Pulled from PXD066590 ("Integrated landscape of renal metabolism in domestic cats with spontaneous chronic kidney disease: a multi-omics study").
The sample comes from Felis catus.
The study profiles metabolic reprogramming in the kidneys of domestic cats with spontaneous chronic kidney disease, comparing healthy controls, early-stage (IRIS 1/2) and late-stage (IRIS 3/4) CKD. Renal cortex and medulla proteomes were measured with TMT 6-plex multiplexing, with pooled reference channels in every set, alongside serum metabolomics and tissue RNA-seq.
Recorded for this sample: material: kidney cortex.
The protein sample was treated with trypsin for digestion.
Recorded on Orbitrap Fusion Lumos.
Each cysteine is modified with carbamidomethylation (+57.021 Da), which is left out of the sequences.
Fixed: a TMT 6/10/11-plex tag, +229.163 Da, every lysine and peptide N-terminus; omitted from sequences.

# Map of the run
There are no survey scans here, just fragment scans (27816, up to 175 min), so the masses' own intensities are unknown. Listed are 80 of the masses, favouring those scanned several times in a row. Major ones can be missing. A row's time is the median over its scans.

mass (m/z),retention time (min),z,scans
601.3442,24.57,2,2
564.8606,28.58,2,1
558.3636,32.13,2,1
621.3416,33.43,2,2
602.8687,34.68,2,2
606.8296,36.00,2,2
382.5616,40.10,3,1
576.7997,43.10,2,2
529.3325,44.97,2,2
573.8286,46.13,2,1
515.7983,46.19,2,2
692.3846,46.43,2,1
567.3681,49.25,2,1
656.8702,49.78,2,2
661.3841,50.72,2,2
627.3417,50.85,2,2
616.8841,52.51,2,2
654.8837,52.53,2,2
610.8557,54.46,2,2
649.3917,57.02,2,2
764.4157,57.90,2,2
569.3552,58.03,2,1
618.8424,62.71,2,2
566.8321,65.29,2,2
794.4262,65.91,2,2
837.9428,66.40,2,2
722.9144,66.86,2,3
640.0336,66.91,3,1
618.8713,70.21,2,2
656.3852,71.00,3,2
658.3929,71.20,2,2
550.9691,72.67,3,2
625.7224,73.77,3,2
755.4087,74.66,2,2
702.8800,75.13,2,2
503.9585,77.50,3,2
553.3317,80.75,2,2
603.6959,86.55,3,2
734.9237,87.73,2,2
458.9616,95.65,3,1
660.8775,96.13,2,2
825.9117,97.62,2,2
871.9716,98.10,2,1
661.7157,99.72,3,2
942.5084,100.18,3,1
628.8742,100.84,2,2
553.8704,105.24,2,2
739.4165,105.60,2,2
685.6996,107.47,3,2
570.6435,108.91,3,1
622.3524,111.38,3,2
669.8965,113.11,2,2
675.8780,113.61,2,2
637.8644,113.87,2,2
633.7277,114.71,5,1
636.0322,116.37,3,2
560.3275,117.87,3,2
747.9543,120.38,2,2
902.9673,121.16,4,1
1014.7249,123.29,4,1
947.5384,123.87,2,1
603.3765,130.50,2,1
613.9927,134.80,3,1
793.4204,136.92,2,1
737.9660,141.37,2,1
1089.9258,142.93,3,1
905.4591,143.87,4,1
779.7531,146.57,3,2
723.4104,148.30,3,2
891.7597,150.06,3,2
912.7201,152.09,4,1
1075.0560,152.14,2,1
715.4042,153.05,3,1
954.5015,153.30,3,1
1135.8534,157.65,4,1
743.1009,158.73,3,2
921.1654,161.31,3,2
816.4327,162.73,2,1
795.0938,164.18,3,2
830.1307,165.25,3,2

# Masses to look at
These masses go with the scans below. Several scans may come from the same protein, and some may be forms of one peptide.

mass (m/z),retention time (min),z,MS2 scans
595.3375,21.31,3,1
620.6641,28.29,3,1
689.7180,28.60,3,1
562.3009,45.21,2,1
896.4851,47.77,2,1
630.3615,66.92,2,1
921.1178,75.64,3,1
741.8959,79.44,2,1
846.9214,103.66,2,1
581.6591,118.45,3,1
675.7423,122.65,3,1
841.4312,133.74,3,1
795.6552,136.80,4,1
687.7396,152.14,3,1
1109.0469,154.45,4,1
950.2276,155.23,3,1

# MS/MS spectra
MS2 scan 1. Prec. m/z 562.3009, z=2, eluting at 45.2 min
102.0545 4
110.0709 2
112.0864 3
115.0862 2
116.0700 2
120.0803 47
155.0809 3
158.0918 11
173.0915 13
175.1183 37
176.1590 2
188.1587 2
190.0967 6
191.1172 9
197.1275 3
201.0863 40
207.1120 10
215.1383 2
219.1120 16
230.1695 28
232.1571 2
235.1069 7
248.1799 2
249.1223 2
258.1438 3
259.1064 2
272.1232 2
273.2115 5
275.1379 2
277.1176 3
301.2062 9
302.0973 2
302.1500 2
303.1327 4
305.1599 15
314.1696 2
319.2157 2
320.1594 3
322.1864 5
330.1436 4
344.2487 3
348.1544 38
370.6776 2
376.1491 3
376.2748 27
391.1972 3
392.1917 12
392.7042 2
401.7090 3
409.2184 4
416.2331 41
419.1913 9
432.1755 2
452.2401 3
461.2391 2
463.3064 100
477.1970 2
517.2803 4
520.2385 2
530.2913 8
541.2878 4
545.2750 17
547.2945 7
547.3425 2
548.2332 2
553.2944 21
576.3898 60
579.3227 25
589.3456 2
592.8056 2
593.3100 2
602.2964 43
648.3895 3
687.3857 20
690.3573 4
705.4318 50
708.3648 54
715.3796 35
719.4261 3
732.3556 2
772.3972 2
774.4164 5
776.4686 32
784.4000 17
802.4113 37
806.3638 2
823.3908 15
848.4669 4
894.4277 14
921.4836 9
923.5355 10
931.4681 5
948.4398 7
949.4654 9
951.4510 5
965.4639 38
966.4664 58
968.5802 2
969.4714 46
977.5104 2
Possible sequences:
1. ADEGISFR (confidence 0.99)
Protein: Peroxiredoxin-1 (PRDX1, A0ABI8A017)
Peak assignments: 102.0545 = Imm-E | 112.0864 = Imm-R-17 | 120.0803 = Imm-F | 158.0918 = y1-17 | 175.1183 = y1 | 230.1695 = whole tag | 258.1438 = GIS internal | 273.2115 = a1 | 301.2062 = b1 | 302.0973 = DEG internal | 305.1599 = y2-17 | 322.1864 = y2 | 392.1917 = y3-17 | 409.2184 = y3 | 416.2331 = b2 | 517.2803 = a3 | 545.2750 = b3 | 553.2944 = precursor-18^2+ | 579.3227 = y5 | 602.2964 = b4 | 687.3857 = a5 | 690.3573 = y6-18 | 708.3648 = y6 | 715.3796 = b5 | 774.4164 = a6 | 784.4000 = b6-18 | 802.4113 = b6 | 806.3638 = y7-17 | 823.3908 = y7 | 931.4681 = b7-18

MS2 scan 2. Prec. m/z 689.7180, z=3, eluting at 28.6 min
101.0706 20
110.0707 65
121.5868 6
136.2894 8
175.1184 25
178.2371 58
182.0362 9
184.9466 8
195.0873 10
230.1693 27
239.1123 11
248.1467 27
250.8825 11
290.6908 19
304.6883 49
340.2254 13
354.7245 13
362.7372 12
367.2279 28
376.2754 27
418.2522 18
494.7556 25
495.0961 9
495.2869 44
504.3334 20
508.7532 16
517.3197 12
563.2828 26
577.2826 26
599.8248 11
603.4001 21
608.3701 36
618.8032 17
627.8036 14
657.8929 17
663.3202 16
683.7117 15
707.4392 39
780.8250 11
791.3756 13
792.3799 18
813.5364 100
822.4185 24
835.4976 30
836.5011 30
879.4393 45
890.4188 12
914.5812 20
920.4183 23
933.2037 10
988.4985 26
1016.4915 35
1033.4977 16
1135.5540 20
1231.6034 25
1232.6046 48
Possible sequences:
1. ESTFQGHHTPIVQK (confidence 0.99)
Protein: Cytochrome c oxidase subunit 3 (MT-CO3, P48892)
Peak assignments: 101.0706 = Imm-Q | 110.0707 = Imm-H | 230.1693 = whole tag | 376.2754 = y1 | 418.2522 = a2 | 504.3334 = y2 | 508.7532 = b7^2+ | 517.3197 = y7-18^2+ | 577.2826 = b8^2+ | 603.4001 = y3 | 618.8032 = b9-18^2+ | 627.8036 = b9^2+ | 683.7117 = precursor-18^3+ | 813.5364 = y5 | 822.4185 = b5 | 879.4393 = b6 | 914.5812 = y6 | 988.4985 = a7 | 1016.4915 = b7 | 1135.5540 = b8-18

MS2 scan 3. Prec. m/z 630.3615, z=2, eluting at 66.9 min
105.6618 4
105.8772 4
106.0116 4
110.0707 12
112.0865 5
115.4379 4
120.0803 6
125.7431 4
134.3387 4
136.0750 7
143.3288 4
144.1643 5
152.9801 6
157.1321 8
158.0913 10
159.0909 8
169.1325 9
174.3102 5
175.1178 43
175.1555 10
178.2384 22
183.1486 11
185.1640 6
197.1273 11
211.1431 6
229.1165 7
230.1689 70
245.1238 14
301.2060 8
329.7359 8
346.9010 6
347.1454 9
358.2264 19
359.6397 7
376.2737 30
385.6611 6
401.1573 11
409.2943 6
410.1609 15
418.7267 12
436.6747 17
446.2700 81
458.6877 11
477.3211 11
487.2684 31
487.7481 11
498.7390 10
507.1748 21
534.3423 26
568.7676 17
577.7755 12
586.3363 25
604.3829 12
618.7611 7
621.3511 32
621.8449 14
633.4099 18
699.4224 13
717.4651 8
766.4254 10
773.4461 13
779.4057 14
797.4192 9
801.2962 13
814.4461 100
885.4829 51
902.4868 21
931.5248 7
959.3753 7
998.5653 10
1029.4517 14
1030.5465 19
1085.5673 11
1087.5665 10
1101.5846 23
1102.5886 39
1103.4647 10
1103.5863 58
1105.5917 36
Possible sequences:
1. QEVIDAISR (confidence 0.99)
Protein: Formimidoyltransferase-cyclodeaminase (FTCD, A0ABI8AES8)
Peak assignments: 112.0865 = Imm-R-17 | 158.0913 = y1-17 | 175.1178 = y1 | 230.1689 = whole tag | 245.1238 = y2-17 | 358.2264 = b1 | 446.2700 = y4 | 487.2684 = b2 | 586.3363 = b3 | 621.3511 = precursor-18^2+ | 621.8449 = precursor-17^2+ | 699.4224 = b4 | 773.4461 = y7 | 797.4192 = b5-17 | 814.4461 = b5 | 885.4829 = b6 | 902.4868 = y8 | 998.5653 = b7

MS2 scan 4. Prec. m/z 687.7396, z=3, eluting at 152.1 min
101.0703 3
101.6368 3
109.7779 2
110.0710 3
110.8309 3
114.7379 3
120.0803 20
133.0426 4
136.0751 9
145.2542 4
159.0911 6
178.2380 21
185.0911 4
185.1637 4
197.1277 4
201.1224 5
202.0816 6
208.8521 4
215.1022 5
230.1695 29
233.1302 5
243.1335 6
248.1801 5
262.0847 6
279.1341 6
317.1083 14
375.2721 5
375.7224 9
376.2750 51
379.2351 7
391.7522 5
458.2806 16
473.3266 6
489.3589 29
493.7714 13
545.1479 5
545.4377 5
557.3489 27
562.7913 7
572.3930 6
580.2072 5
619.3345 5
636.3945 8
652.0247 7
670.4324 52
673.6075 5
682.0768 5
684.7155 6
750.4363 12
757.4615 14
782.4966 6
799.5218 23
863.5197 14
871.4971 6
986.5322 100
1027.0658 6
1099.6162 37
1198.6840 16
Possible sequences:
1. LDVLSNDLVINM[+15.9949]LK (confidence 0.99)
Protein: Fructose-1,6-bisphosphatase 1 (FBP1, A0ABI7WF20)
Peak assignments: 201.1224 = LS internal | 202.0816 = SN internal | 215.1022 = DV internal | 230.1695 = whole tag | 262.0847 = NM[+15.9949] internal | 317.1083 = SND internal | 375.7224 = y4^2+ | 376.2750 = y1 | 458.2806 = b2 | 489.3589 = y2 | 557.3489 = b3 | 572.3930 = y3-64 | 636.3945 = y3 | 670.4324 = b4 | 750.4363 = y4 | 757.4615 = b5 | 799.5218 = y5-64 | 863.5197 = y5 | 986.5322 = b7 | 1099.6162 = b8 | 1198.6840 = b9

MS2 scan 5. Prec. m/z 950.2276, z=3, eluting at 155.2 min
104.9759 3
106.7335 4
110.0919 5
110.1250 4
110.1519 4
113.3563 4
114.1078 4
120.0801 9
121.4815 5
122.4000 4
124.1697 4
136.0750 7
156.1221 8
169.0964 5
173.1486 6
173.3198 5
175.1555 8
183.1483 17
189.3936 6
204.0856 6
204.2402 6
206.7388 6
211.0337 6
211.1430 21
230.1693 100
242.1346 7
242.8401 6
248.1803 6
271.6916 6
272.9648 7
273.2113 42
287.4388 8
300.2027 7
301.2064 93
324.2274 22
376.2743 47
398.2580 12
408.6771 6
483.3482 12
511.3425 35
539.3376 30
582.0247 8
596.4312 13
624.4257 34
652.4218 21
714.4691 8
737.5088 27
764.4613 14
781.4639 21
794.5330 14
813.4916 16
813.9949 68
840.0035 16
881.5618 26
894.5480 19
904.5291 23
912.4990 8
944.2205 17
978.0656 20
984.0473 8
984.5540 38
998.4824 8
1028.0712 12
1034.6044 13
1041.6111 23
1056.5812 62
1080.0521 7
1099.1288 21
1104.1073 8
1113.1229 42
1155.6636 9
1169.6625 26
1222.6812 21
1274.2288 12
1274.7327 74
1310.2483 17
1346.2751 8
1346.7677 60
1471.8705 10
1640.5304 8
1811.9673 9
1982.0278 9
Possible sequences:
1. APIILGSPEDVKEFLEIYK (confidence 0.99)
Protein: Fructose-1,6-bisphosphatase 1 (FBP1, A0ABI7WF20)
Peak assignments: 120.0801 = Imm-F | 136.0750 = Imm-Y | 183.1483 = PI-28 internal | 211.1430 = PI internal | 230.1693 = whole tag | 273.2113 = a1 | 301.2064 = b1 | 324.2274 = PII internal | 376.2743 = y1 | 398.2580 = b2 | 483.3482 = a3 | 511.3425 = b3 | 539.3376 = y2 | 596.4312 = a4 | 624.4257 = b4 | 652.4218 = y3 | 737.5088 = b5 | 764.4613 = y8^2+ | 781.4639 = y4 | 794.5330 = b6 | 813.9949 = y9^2+ | 840.0035 = b12^2+ | 881.5618 = b7 | 894.5480 = y5 | 904.5291 = b13^2+ | 944.2205 = precursor-18^3+ | 978.0656 = b14^2+ | 984.5540 = y12^2+ | 1028.0712 = y13^2+ | 1034.6044 = b15^2+ | 1041.6111 = y6 | 1056.5812 = y14^2+ | 1099.1288 = b16^2+ | 1113.1229 = y15^2+ | 1155.6636 = b17^2+ | 1169.6625 = y16^2+ | 1222.6812 = b10 | 1274.7327 = y18^2+

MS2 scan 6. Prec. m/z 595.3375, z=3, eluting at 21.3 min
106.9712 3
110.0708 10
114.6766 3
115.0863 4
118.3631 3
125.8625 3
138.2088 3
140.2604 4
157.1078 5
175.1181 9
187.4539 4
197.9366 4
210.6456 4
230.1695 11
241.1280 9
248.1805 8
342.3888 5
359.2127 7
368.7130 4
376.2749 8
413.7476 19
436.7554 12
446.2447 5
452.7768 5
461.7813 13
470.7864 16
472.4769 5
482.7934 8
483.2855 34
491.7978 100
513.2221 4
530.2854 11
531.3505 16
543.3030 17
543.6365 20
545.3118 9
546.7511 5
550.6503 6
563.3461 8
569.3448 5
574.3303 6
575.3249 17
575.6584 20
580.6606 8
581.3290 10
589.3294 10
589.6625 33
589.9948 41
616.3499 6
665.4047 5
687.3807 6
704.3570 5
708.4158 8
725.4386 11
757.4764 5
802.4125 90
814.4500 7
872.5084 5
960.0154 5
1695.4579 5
Possible sequences:
1. ESVAADTRPTVRPR (confidence 0.99)
Protein: NADH dehydrogenase [ubiquinone] iron-sulfur protein 3, mitochondrial (NDUFS3, A0ABI7Y8K6)
Peak assignments: 157.1078 = y1-18 | 175.1181 = y1 | 230.1695 = whole tag | 359.2127 = b1 | 446.2447 = b2 | 482.7934 = y8-18^2+ | 483.2855 = y8-17^2+ | 491.7978 = y8^2+ | 530.2854 = b8^2+ | 545.3118 = b3 | 589.3294 = precursor-18^3+ | 589.6625 = precursor-17^3+ | 589.9948 = precursor-17^3+ 13C | 616.3499 = b4 | 687.3807 = b5 | 708.4158 = y6-17 | 725.4386 = y6 | 802.4125 = b6

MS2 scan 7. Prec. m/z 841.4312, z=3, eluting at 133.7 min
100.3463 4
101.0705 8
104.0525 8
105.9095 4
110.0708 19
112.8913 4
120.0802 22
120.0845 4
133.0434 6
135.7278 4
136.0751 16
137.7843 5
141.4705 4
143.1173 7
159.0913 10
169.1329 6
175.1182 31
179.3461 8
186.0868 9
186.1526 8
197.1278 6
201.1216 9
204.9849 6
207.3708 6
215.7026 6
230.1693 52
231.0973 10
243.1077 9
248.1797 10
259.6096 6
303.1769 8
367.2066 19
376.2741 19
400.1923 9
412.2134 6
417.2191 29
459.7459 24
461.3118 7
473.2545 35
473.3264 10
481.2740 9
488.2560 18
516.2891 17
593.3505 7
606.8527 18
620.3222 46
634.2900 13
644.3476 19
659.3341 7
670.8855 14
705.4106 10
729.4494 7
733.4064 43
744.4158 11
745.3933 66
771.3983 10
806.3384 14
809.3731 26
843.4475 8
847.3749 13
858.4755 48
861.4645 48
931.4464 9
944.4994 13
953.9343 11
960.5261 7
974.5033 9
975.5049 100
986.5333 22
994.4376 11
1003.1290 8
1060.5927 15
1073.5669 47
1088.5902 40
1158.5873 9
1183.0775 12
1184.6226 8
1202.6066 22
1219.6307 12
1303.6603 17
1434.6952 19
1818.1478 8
Possible sequences:
1. AGDFLQGGIMTESQITQVNQR (confidence 0.99)
Protein: Acyl-coenzyme A oxidase (ACOX1, A0ABI8AGI4)
Peak assignments: 101.0705 = Imm-Q | 104.0525 = Imm-M | 120.0802 = Imm-F | 175.1182 = y1 | 186.0868 = QG internal | 230.1693 = whole tag | 231.0973 = TE internal | 243.1077 = NQ internal | 303.1769 = y2 | 400.1923 = y3-17 | 417.2191 = y3 | 473.2545 = b3 | 516.2891 = y4 | 620.3222 = b4 | 644.3476 = y5 | 705.4106 = a5 | 733.4064 = b5 | 745.3933 = y6 | 843.4475 = b6-18 | 858.4755 = y7 | 861.4645 = b6 | 975.5049 = b8 | 986.5333 = y8 | 1060.5927 = a9 | 1073.5669 = y9 | 1088.5902 = b9 | 1202.6066 = y10 | 1219.6307 = b10 | 1303.6603 = y11 | 1434.6952 = y12

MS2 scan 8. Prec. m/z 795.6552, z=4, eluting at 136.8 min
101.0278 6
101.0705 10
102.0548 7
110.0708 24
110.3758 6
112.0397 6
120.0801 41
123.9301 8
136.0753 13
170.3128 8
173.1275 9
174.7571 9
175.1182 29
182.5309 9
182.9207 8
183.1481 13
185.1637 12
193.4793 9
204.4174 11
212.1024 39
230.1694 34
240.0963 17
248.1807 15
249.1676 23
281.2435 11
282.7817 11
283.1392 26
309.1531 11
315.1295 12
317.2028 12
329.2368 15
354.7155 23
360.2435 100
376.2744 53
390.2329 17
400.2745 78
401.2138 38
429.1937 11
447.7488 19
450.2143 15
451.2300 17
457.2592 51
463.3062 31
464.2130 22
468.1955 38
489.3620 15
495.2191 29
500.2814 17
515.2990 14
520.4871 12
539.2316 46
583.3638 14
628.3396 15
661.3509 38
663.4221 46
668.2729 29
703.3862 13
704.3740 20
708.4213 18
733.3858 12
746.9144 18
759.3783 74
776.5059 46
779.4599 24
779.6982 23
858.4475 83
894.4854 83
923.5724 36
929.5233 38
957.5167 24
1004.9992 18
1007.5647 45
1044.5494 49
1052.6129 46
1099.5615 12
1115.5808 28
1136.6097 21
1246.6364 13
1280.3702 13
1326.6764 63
Possible sequences:
1. VAPPNADLEQGFQEGAPNASVVMQVPER (confidence 0.99)
Protein: Mitochondrial fission factor (MFF, A0ABI7ZZE7)
Peak assignments: 101.0705 = Imm-Q | 102.0548 = Imm-E | 120.0801 = Imm-F | 175.1182 = y1 | 230.1694 = whole tag | 283.1392 = PNA internal | 309.1531 = PPN internal | 315.1295 = EQG internal | 329.2368 = b1 | 400.2745 = b2 | 401.2138 = y3 | 429.1937 = ADLE internal | 495.2191 = PPNAD internal | 500.2814 = y4 | 628.3396 = y5 | 708.4213 = b5 | 759.3783 = y6 | 779.4599 = b6 | 858.4475 = y7 | 894.4854 = b7 | 957.5167 = y8 | 1007.5647 = b8 | 1044.5494 = y9 | 1115.5808 = y10 | 1136.6097 = b9 | 1326.6764 = y12

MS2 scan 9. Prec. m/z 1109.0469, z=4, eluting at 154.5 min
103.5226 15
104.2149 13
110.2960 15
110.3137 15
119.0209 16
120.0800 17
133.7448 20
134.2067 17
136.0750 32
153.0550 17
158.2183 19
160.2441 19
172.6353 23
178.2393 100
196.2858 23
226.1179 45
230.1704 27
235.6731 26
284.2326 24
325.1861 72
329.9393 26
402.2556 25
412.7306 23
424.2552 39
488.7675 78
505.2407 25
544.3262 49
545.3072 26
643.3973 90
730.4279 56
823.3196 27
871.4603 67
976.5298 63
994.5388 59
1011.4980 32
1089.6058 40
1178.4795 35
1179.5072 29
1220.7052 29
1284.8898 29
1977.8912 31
Possible sequences: no peptide assigned

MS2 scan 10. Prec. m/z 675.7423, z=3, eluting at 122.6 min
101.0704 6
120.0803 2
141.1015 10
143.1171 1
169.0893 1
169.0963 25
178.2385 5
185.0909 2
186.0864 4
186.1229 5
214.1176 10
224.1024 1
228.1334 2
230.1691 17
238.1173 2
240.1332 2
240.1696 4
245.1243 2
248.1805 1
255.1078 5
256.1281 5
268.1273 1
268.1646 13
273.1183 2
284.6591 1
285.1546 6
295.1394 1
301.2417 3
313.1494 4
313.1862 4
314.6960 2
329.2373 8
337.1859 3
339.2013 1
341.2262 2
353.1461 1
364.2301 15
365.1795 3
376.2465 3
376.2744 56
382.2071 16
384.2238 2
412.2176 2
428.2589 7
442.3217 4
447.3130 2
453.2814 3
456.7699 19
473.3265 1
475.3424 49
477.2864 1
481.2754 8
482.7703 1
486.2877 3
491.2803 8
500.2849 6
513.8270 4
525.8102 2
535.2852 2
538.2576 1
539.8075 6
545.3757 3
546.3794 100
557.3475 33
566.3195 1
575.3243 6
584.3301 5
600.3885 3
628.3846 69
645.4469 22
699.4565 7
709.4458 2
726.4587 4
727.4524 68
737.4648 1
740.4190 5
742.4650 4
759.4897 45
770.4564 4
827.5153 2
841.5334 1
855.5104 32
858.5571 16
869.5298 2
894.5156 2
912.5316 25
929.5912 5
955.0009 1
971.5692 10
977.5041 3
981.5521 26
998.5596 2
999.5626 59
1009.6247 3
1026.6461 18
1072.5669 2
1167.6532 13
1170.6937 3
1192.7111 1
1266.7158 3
Possible sequences:
1. VLDAVQGSPAVNVAVK (confidence 0.99)
Protein: Transthyretin (TTR, M3WEV9)
Peak assignments: 101.0704 = Imm-Q | 141.1015 = PA-28 internal | 169.0963 = PA internal | 185.0909 = SP internal | 186.0864 = QG internal | 186.1229 = VN-28 internal | 214.1176 = VN internal | 228.1334 = VQ internal | 230.1691 = whole tag | 238.1173 = SPA-18 internal | 255.1078 = QGS-18 internal | 256.1281 = SPA internal | 268.1646 = PAV internal | 273.1183 = QGS internal | 285.1546 = VQG internal | 301.2417 = a1 | 313.1494 = GSPA internal | 313.1862 = VNV internal | 329.2373 = b1 | 376.2744 = y1 | 382.2071 = PAVN internal | 384.2238 = AVNV internal | 442.3217 = b2 | 475.3424 = y2 | 481.2754 = PAVNV internal | 513.8270 = y8^2+ | 546.3794 = y3 | 557.3475 = b3 | 600.3885 = a4 | 628.3846 = b4 | 645.4469 = y4 | 699.4565 = a5 | 709.4458 = b5-18 | 727.4524 = b5 | 742.4650 = y5-17 | 759.4897 = y5 | 827.5153 = a6 | 841.5334 = y6-17 | 855.5104 = b6 | 858.5571 = y6 | 894.5156 = b7-18 | 912.5316 = b7 | 929.5912 = y7 | 971.5692 = a8 | 981.5521 = b8-18 | 999.5626 = b8 | 1009.6247 = y8-17 | 1026.6461 = y8 | 1167.6532 = b10 | 1170.6937 = y10 | 1266.7158 = b11

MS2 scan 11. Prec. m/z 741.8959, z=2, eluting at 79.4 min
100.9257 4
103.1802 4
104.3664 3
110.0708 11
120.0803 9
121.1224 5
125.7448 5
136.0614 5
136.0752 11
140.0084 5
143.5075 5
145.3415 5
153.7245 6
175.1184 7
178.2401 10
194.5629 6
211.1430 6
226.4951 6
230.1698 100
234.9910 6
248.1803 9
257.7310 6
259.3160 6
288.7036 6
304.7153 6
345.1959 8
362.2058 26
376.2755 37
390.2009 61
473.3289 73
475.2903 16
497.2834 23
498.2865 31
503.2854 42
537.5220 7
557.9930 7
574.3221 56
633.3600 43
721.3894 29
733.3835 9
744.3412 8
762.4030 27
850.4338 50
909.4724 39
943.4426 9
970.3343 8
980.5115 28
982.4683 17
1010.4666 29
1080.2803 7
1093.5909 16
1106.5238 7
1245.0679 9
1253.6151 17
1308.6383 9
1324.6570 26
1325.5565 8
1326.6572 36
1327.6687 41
Possible sequences:
1. CLAFECPK (confidence 0.99)
Protein: Fibulin-1 (FBLN1, A0ABI7Y0U6)
Peak assignments: 120.0803 = Imm-F | 230.1698 = whole tag | 362.2058 = a1 | 376.2755 = y1 | 390.2009 = b1 | 473.3289 = y2 | 475.2903 = a2 | 503.2854 = b2 | 574.3221 = b3 | 633.3600 = y3 | 721.3894 = b4 | 733.3835 = precursor-17^2+ | 762.4030 = y4 | 850.4338 = b5 | 909.4724 = y5 | 980.5115 = y6 | 982.4683 = a6 | 1010.4666 = b6 | 1093.5909 = y7

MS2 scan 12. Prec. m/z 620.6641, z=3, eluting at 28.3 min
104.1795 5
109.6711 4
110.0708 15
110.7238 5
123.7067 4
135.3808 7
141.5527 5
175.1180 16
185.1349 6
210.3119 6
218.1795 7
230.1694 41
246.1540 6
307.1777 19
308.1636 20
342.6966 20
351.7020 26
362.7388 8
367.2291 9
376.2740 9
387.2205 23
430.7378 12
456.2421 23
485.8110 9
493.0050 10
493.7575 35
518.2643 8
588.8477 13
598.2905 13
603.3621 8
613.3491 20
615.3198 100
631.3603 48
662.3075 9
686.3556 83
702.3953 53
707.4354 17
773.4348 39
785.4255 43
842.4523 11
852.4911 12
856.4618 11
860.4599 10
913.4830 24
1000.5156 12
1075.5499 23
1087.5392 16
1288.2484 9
Possible sequences:
1. ISNSAASSGAVAPANSAR (confidence 0.99)
Protein: PDZ and LIM domain 5 (PDLIM5, A0ABI7XXG6)
Peak assignments: 175.1180 = y1 | 230.1694 = whole tag | 246.1540 = y2 | 308.1636 = y6^2+ | 518.2643 = y5 | 598.2905 = y6-17 | 603.3621 = a4 | 613.3491 = b4-18 | 615.3198 = y6 | 631.3603 = b4 | 686.3556 = y7 | 702.3953 = b5 | 773.4348 = b6 | 785.4255 = y8 | 842.4523 = b7-18 | 856.4618 = y9 | 860.4599 = b7 | 913.4830 = y10 | 1000.5156 = y11 | 1075.5499 = b10 | 1087.5392 = y12

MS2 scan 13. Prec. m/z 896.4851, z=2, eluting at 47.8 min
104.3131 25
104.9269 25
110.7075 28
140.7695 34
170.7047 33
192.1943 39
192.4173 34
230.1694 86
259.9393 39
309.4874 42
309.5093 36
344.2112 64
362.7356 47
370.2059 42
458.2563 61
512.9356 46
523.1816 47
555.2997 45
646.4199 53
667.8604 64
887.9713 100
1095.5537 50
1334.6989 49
Possible sequences:
1. NNPPTLEGNYSK (confidence 0.90)
Protein: non-specific serine/threonine protein kinase (STK24, A0ABI7YMS3)
Peak assignments: 230.1694 = whole tag | 344.2112 = b1 | 458.2563 = b2 | 555.2997 = b3 | 667.8604 = y10^2+ | 887.9713 = precursor-17^2+ | 1334.6989 = y10

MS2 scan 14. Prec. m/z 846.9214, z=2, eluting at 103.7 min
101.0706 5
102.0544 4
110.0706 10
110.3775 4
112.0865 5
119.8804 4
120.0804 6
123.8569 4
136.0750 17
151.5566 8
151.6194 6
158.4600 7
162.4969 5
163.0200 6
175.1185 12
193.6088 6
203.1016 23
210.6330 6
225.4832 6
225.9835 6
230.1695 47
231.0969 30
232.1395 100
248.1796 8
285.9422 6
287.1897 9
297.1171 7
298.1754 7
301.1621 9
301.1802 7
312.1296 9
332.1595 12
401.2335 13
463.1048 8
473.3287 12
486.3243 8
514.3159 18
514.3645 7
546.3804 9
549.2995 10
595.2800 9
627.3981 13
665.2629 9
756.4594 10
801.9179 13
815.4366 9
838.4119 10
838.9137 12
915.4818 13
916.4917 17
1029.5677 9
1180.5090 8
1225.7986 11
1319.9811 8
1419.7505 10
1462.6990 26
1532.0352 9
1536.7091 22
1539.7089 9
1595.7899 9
Possible sequences:
1. GNLLQCICTGN[+0.9840]GR (confidence 0.99)
Protein: Fibronectin (FN1, A0ABI7ZSN8)
Peak assignments: 101.0706 = Imm-Q | 112.0865 = Imm-R-17 | 175.1185 = y1 | 230.1695 = whole tag | 232.1395 = y2 | 287.1897 = b1 | 401.2335 = b2 | 486.3243 = a3 | 514.3159 = b3 | 627.3981 = b4 | 665.2629 = y6 | 838.4119 = precursor-17^2+ | 838.9137 = precursor-17^2+ 13C | 915.4818 = b6

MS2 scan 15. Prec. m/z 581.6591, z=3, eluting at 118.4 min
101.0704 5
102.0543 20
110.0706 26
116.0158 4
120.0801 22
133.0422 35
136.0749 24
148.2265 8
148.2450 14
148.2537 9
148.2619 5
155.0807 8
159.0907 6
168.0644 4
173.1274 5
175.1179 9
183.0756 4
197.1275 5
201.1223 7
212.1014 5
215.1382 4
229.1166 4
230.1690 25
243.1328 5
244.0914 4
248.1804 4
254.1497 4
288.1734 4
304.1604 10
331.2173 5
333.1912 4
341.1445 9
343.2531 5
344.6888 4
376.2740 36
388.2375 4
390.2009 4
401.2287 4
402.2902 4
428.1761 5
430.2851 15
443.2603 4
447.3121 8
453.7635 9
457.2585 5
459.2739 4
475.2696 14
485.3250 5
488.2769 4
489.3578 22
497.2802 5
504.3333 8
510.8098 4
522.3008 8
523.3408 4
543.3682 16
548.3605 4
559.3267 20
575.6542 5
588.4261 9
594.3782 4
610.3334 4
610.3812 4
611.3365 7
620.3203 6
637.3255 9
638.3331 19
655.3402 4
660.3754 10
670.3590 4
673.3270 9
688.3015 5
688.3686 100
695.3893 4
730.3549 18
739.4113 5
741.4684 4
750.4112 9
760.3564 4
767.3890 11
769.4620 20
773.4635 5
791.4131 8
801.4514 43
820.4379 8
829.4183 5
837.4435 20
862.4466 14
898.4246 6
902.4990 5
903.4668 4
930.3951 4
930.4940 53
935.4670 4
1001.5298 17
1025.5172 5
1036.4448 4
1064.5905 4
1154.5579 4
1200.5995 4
Possible sequences:
1. ISLPEHSIDFISR (confidence 0.99)
Protein: AB hydrolase-1 domain-containing protein (SERHL2, A0ABI7YL03)
Peak assignments: 102.0543 = Imm-E | 110.0706 = Imm-H | 120.0801 = Imm-F | 175.1179 = y1 | 230.1690 = whole tag | 343.2531 = b1 | 402.2902 = a2 | 430.2851 = b2 | 453.7635 = b6^2+ | 488.2769 = b7-18^2+ | 497.2802 = b7^2+ | 522.3008 = y4 | 543.3682 = b3 | 575.6542 = precursor-18^3+ | 611.3365 = b9^2+ | 637.3255 = y5 | 741.4684 = a5 | 750.4112 = y6 | 769.4620 = b5 | 837.4435 = y7 | 1200.5995 = y10

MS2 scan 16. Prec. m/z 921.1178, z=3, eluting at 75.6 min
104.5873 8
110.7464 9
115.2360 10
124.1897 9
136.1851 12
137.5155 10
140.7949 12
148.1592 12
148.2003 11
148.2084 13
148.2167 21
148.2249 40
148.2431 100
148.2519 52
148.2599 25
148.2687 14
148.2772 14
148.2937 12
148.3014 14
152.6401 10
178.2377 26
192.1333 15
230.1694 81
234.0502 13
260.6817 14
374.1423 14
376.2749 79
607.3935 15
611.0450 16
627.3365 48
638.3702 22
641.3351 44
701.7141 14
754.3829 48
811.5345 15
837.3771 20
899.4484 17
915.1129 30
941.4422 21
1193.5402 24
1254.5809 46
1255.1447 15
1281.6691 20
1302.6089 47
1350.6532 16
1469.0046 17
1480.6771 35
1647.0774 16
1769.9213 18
Possible sequences:
1. GFNCESKPEPEETCFDK (confidence 0.90)
Protein: Fibronectin (FN1, A0ABI7ZSN8)
Peak assignments: 230.1694 = whole tag | 376.2749 = y1 | 638.3702 = y3 | 641.3351 = b7^2+ | 754.3829 = b9^2+ | 837.3771 = b5 | 899.4484 = y5 | 915.1129 = precursor-18^3+ | 1193.5402 = b16^2+ | 1254.5809 = y8 | 1281.6691 = b7 | 1480.6771 = y10

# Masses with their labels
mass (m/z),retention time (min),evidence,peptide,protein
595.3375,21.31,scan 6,ESVAADTRPTVRPR,NDUFS3
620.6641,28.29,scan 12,ISNSAASSGAVAPANSAR,PDLIM5
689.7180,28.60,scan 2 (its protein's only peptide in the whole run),ESTFQGHHTPIVQK,MT-CO3 (rests on one peptide)
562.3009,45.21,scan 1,ADEGISFR,PRDX1
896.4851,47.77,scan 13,NNPPTLEGNYSK,STK24
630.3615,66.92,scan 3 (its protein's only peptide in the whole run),QEVIDAISR,FTCD (rests on one peptide)
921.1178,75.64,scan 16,GFNCESKPEPEETCFDK,FN1
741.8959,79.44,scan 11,CLAFECPK,FBLN1
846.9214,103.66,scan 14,GNLLQCICTGN[+0.9840]GR,FN1
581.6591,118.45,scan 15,ISLPEHSIDFISR,SERHL2
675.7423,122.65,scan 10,VLDAVQGSPAVNVAVK,TTR
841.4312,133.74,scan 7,AGDFLQGGIMTESQITQVNQR,ACOX1
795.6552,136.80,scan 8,VAPPNADLEQGFQEGAPNASVVMQVPER,MFF
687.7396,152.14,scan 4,LDVLSNDLVINM[+15.9949]LK,FBP1
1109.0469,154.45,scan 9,unassigned,-
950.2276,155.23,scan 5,APIILGSPEDVKEFLEIYK,FBP1

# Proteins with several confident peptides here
- Scans 4 and 5: 2 peptides of Fructose-1,6-bisphosphatase 1 (FBP1, A0ABI7WF20). These scans cover residues 74-87 and 315-333 of its 338 residues.
- Scans 14 and 16: 2 peptides of Fibronectin (FN1, A0ABI7ZSN8). These scans cover residues 84-100 and 253-265 of its 2384 residues.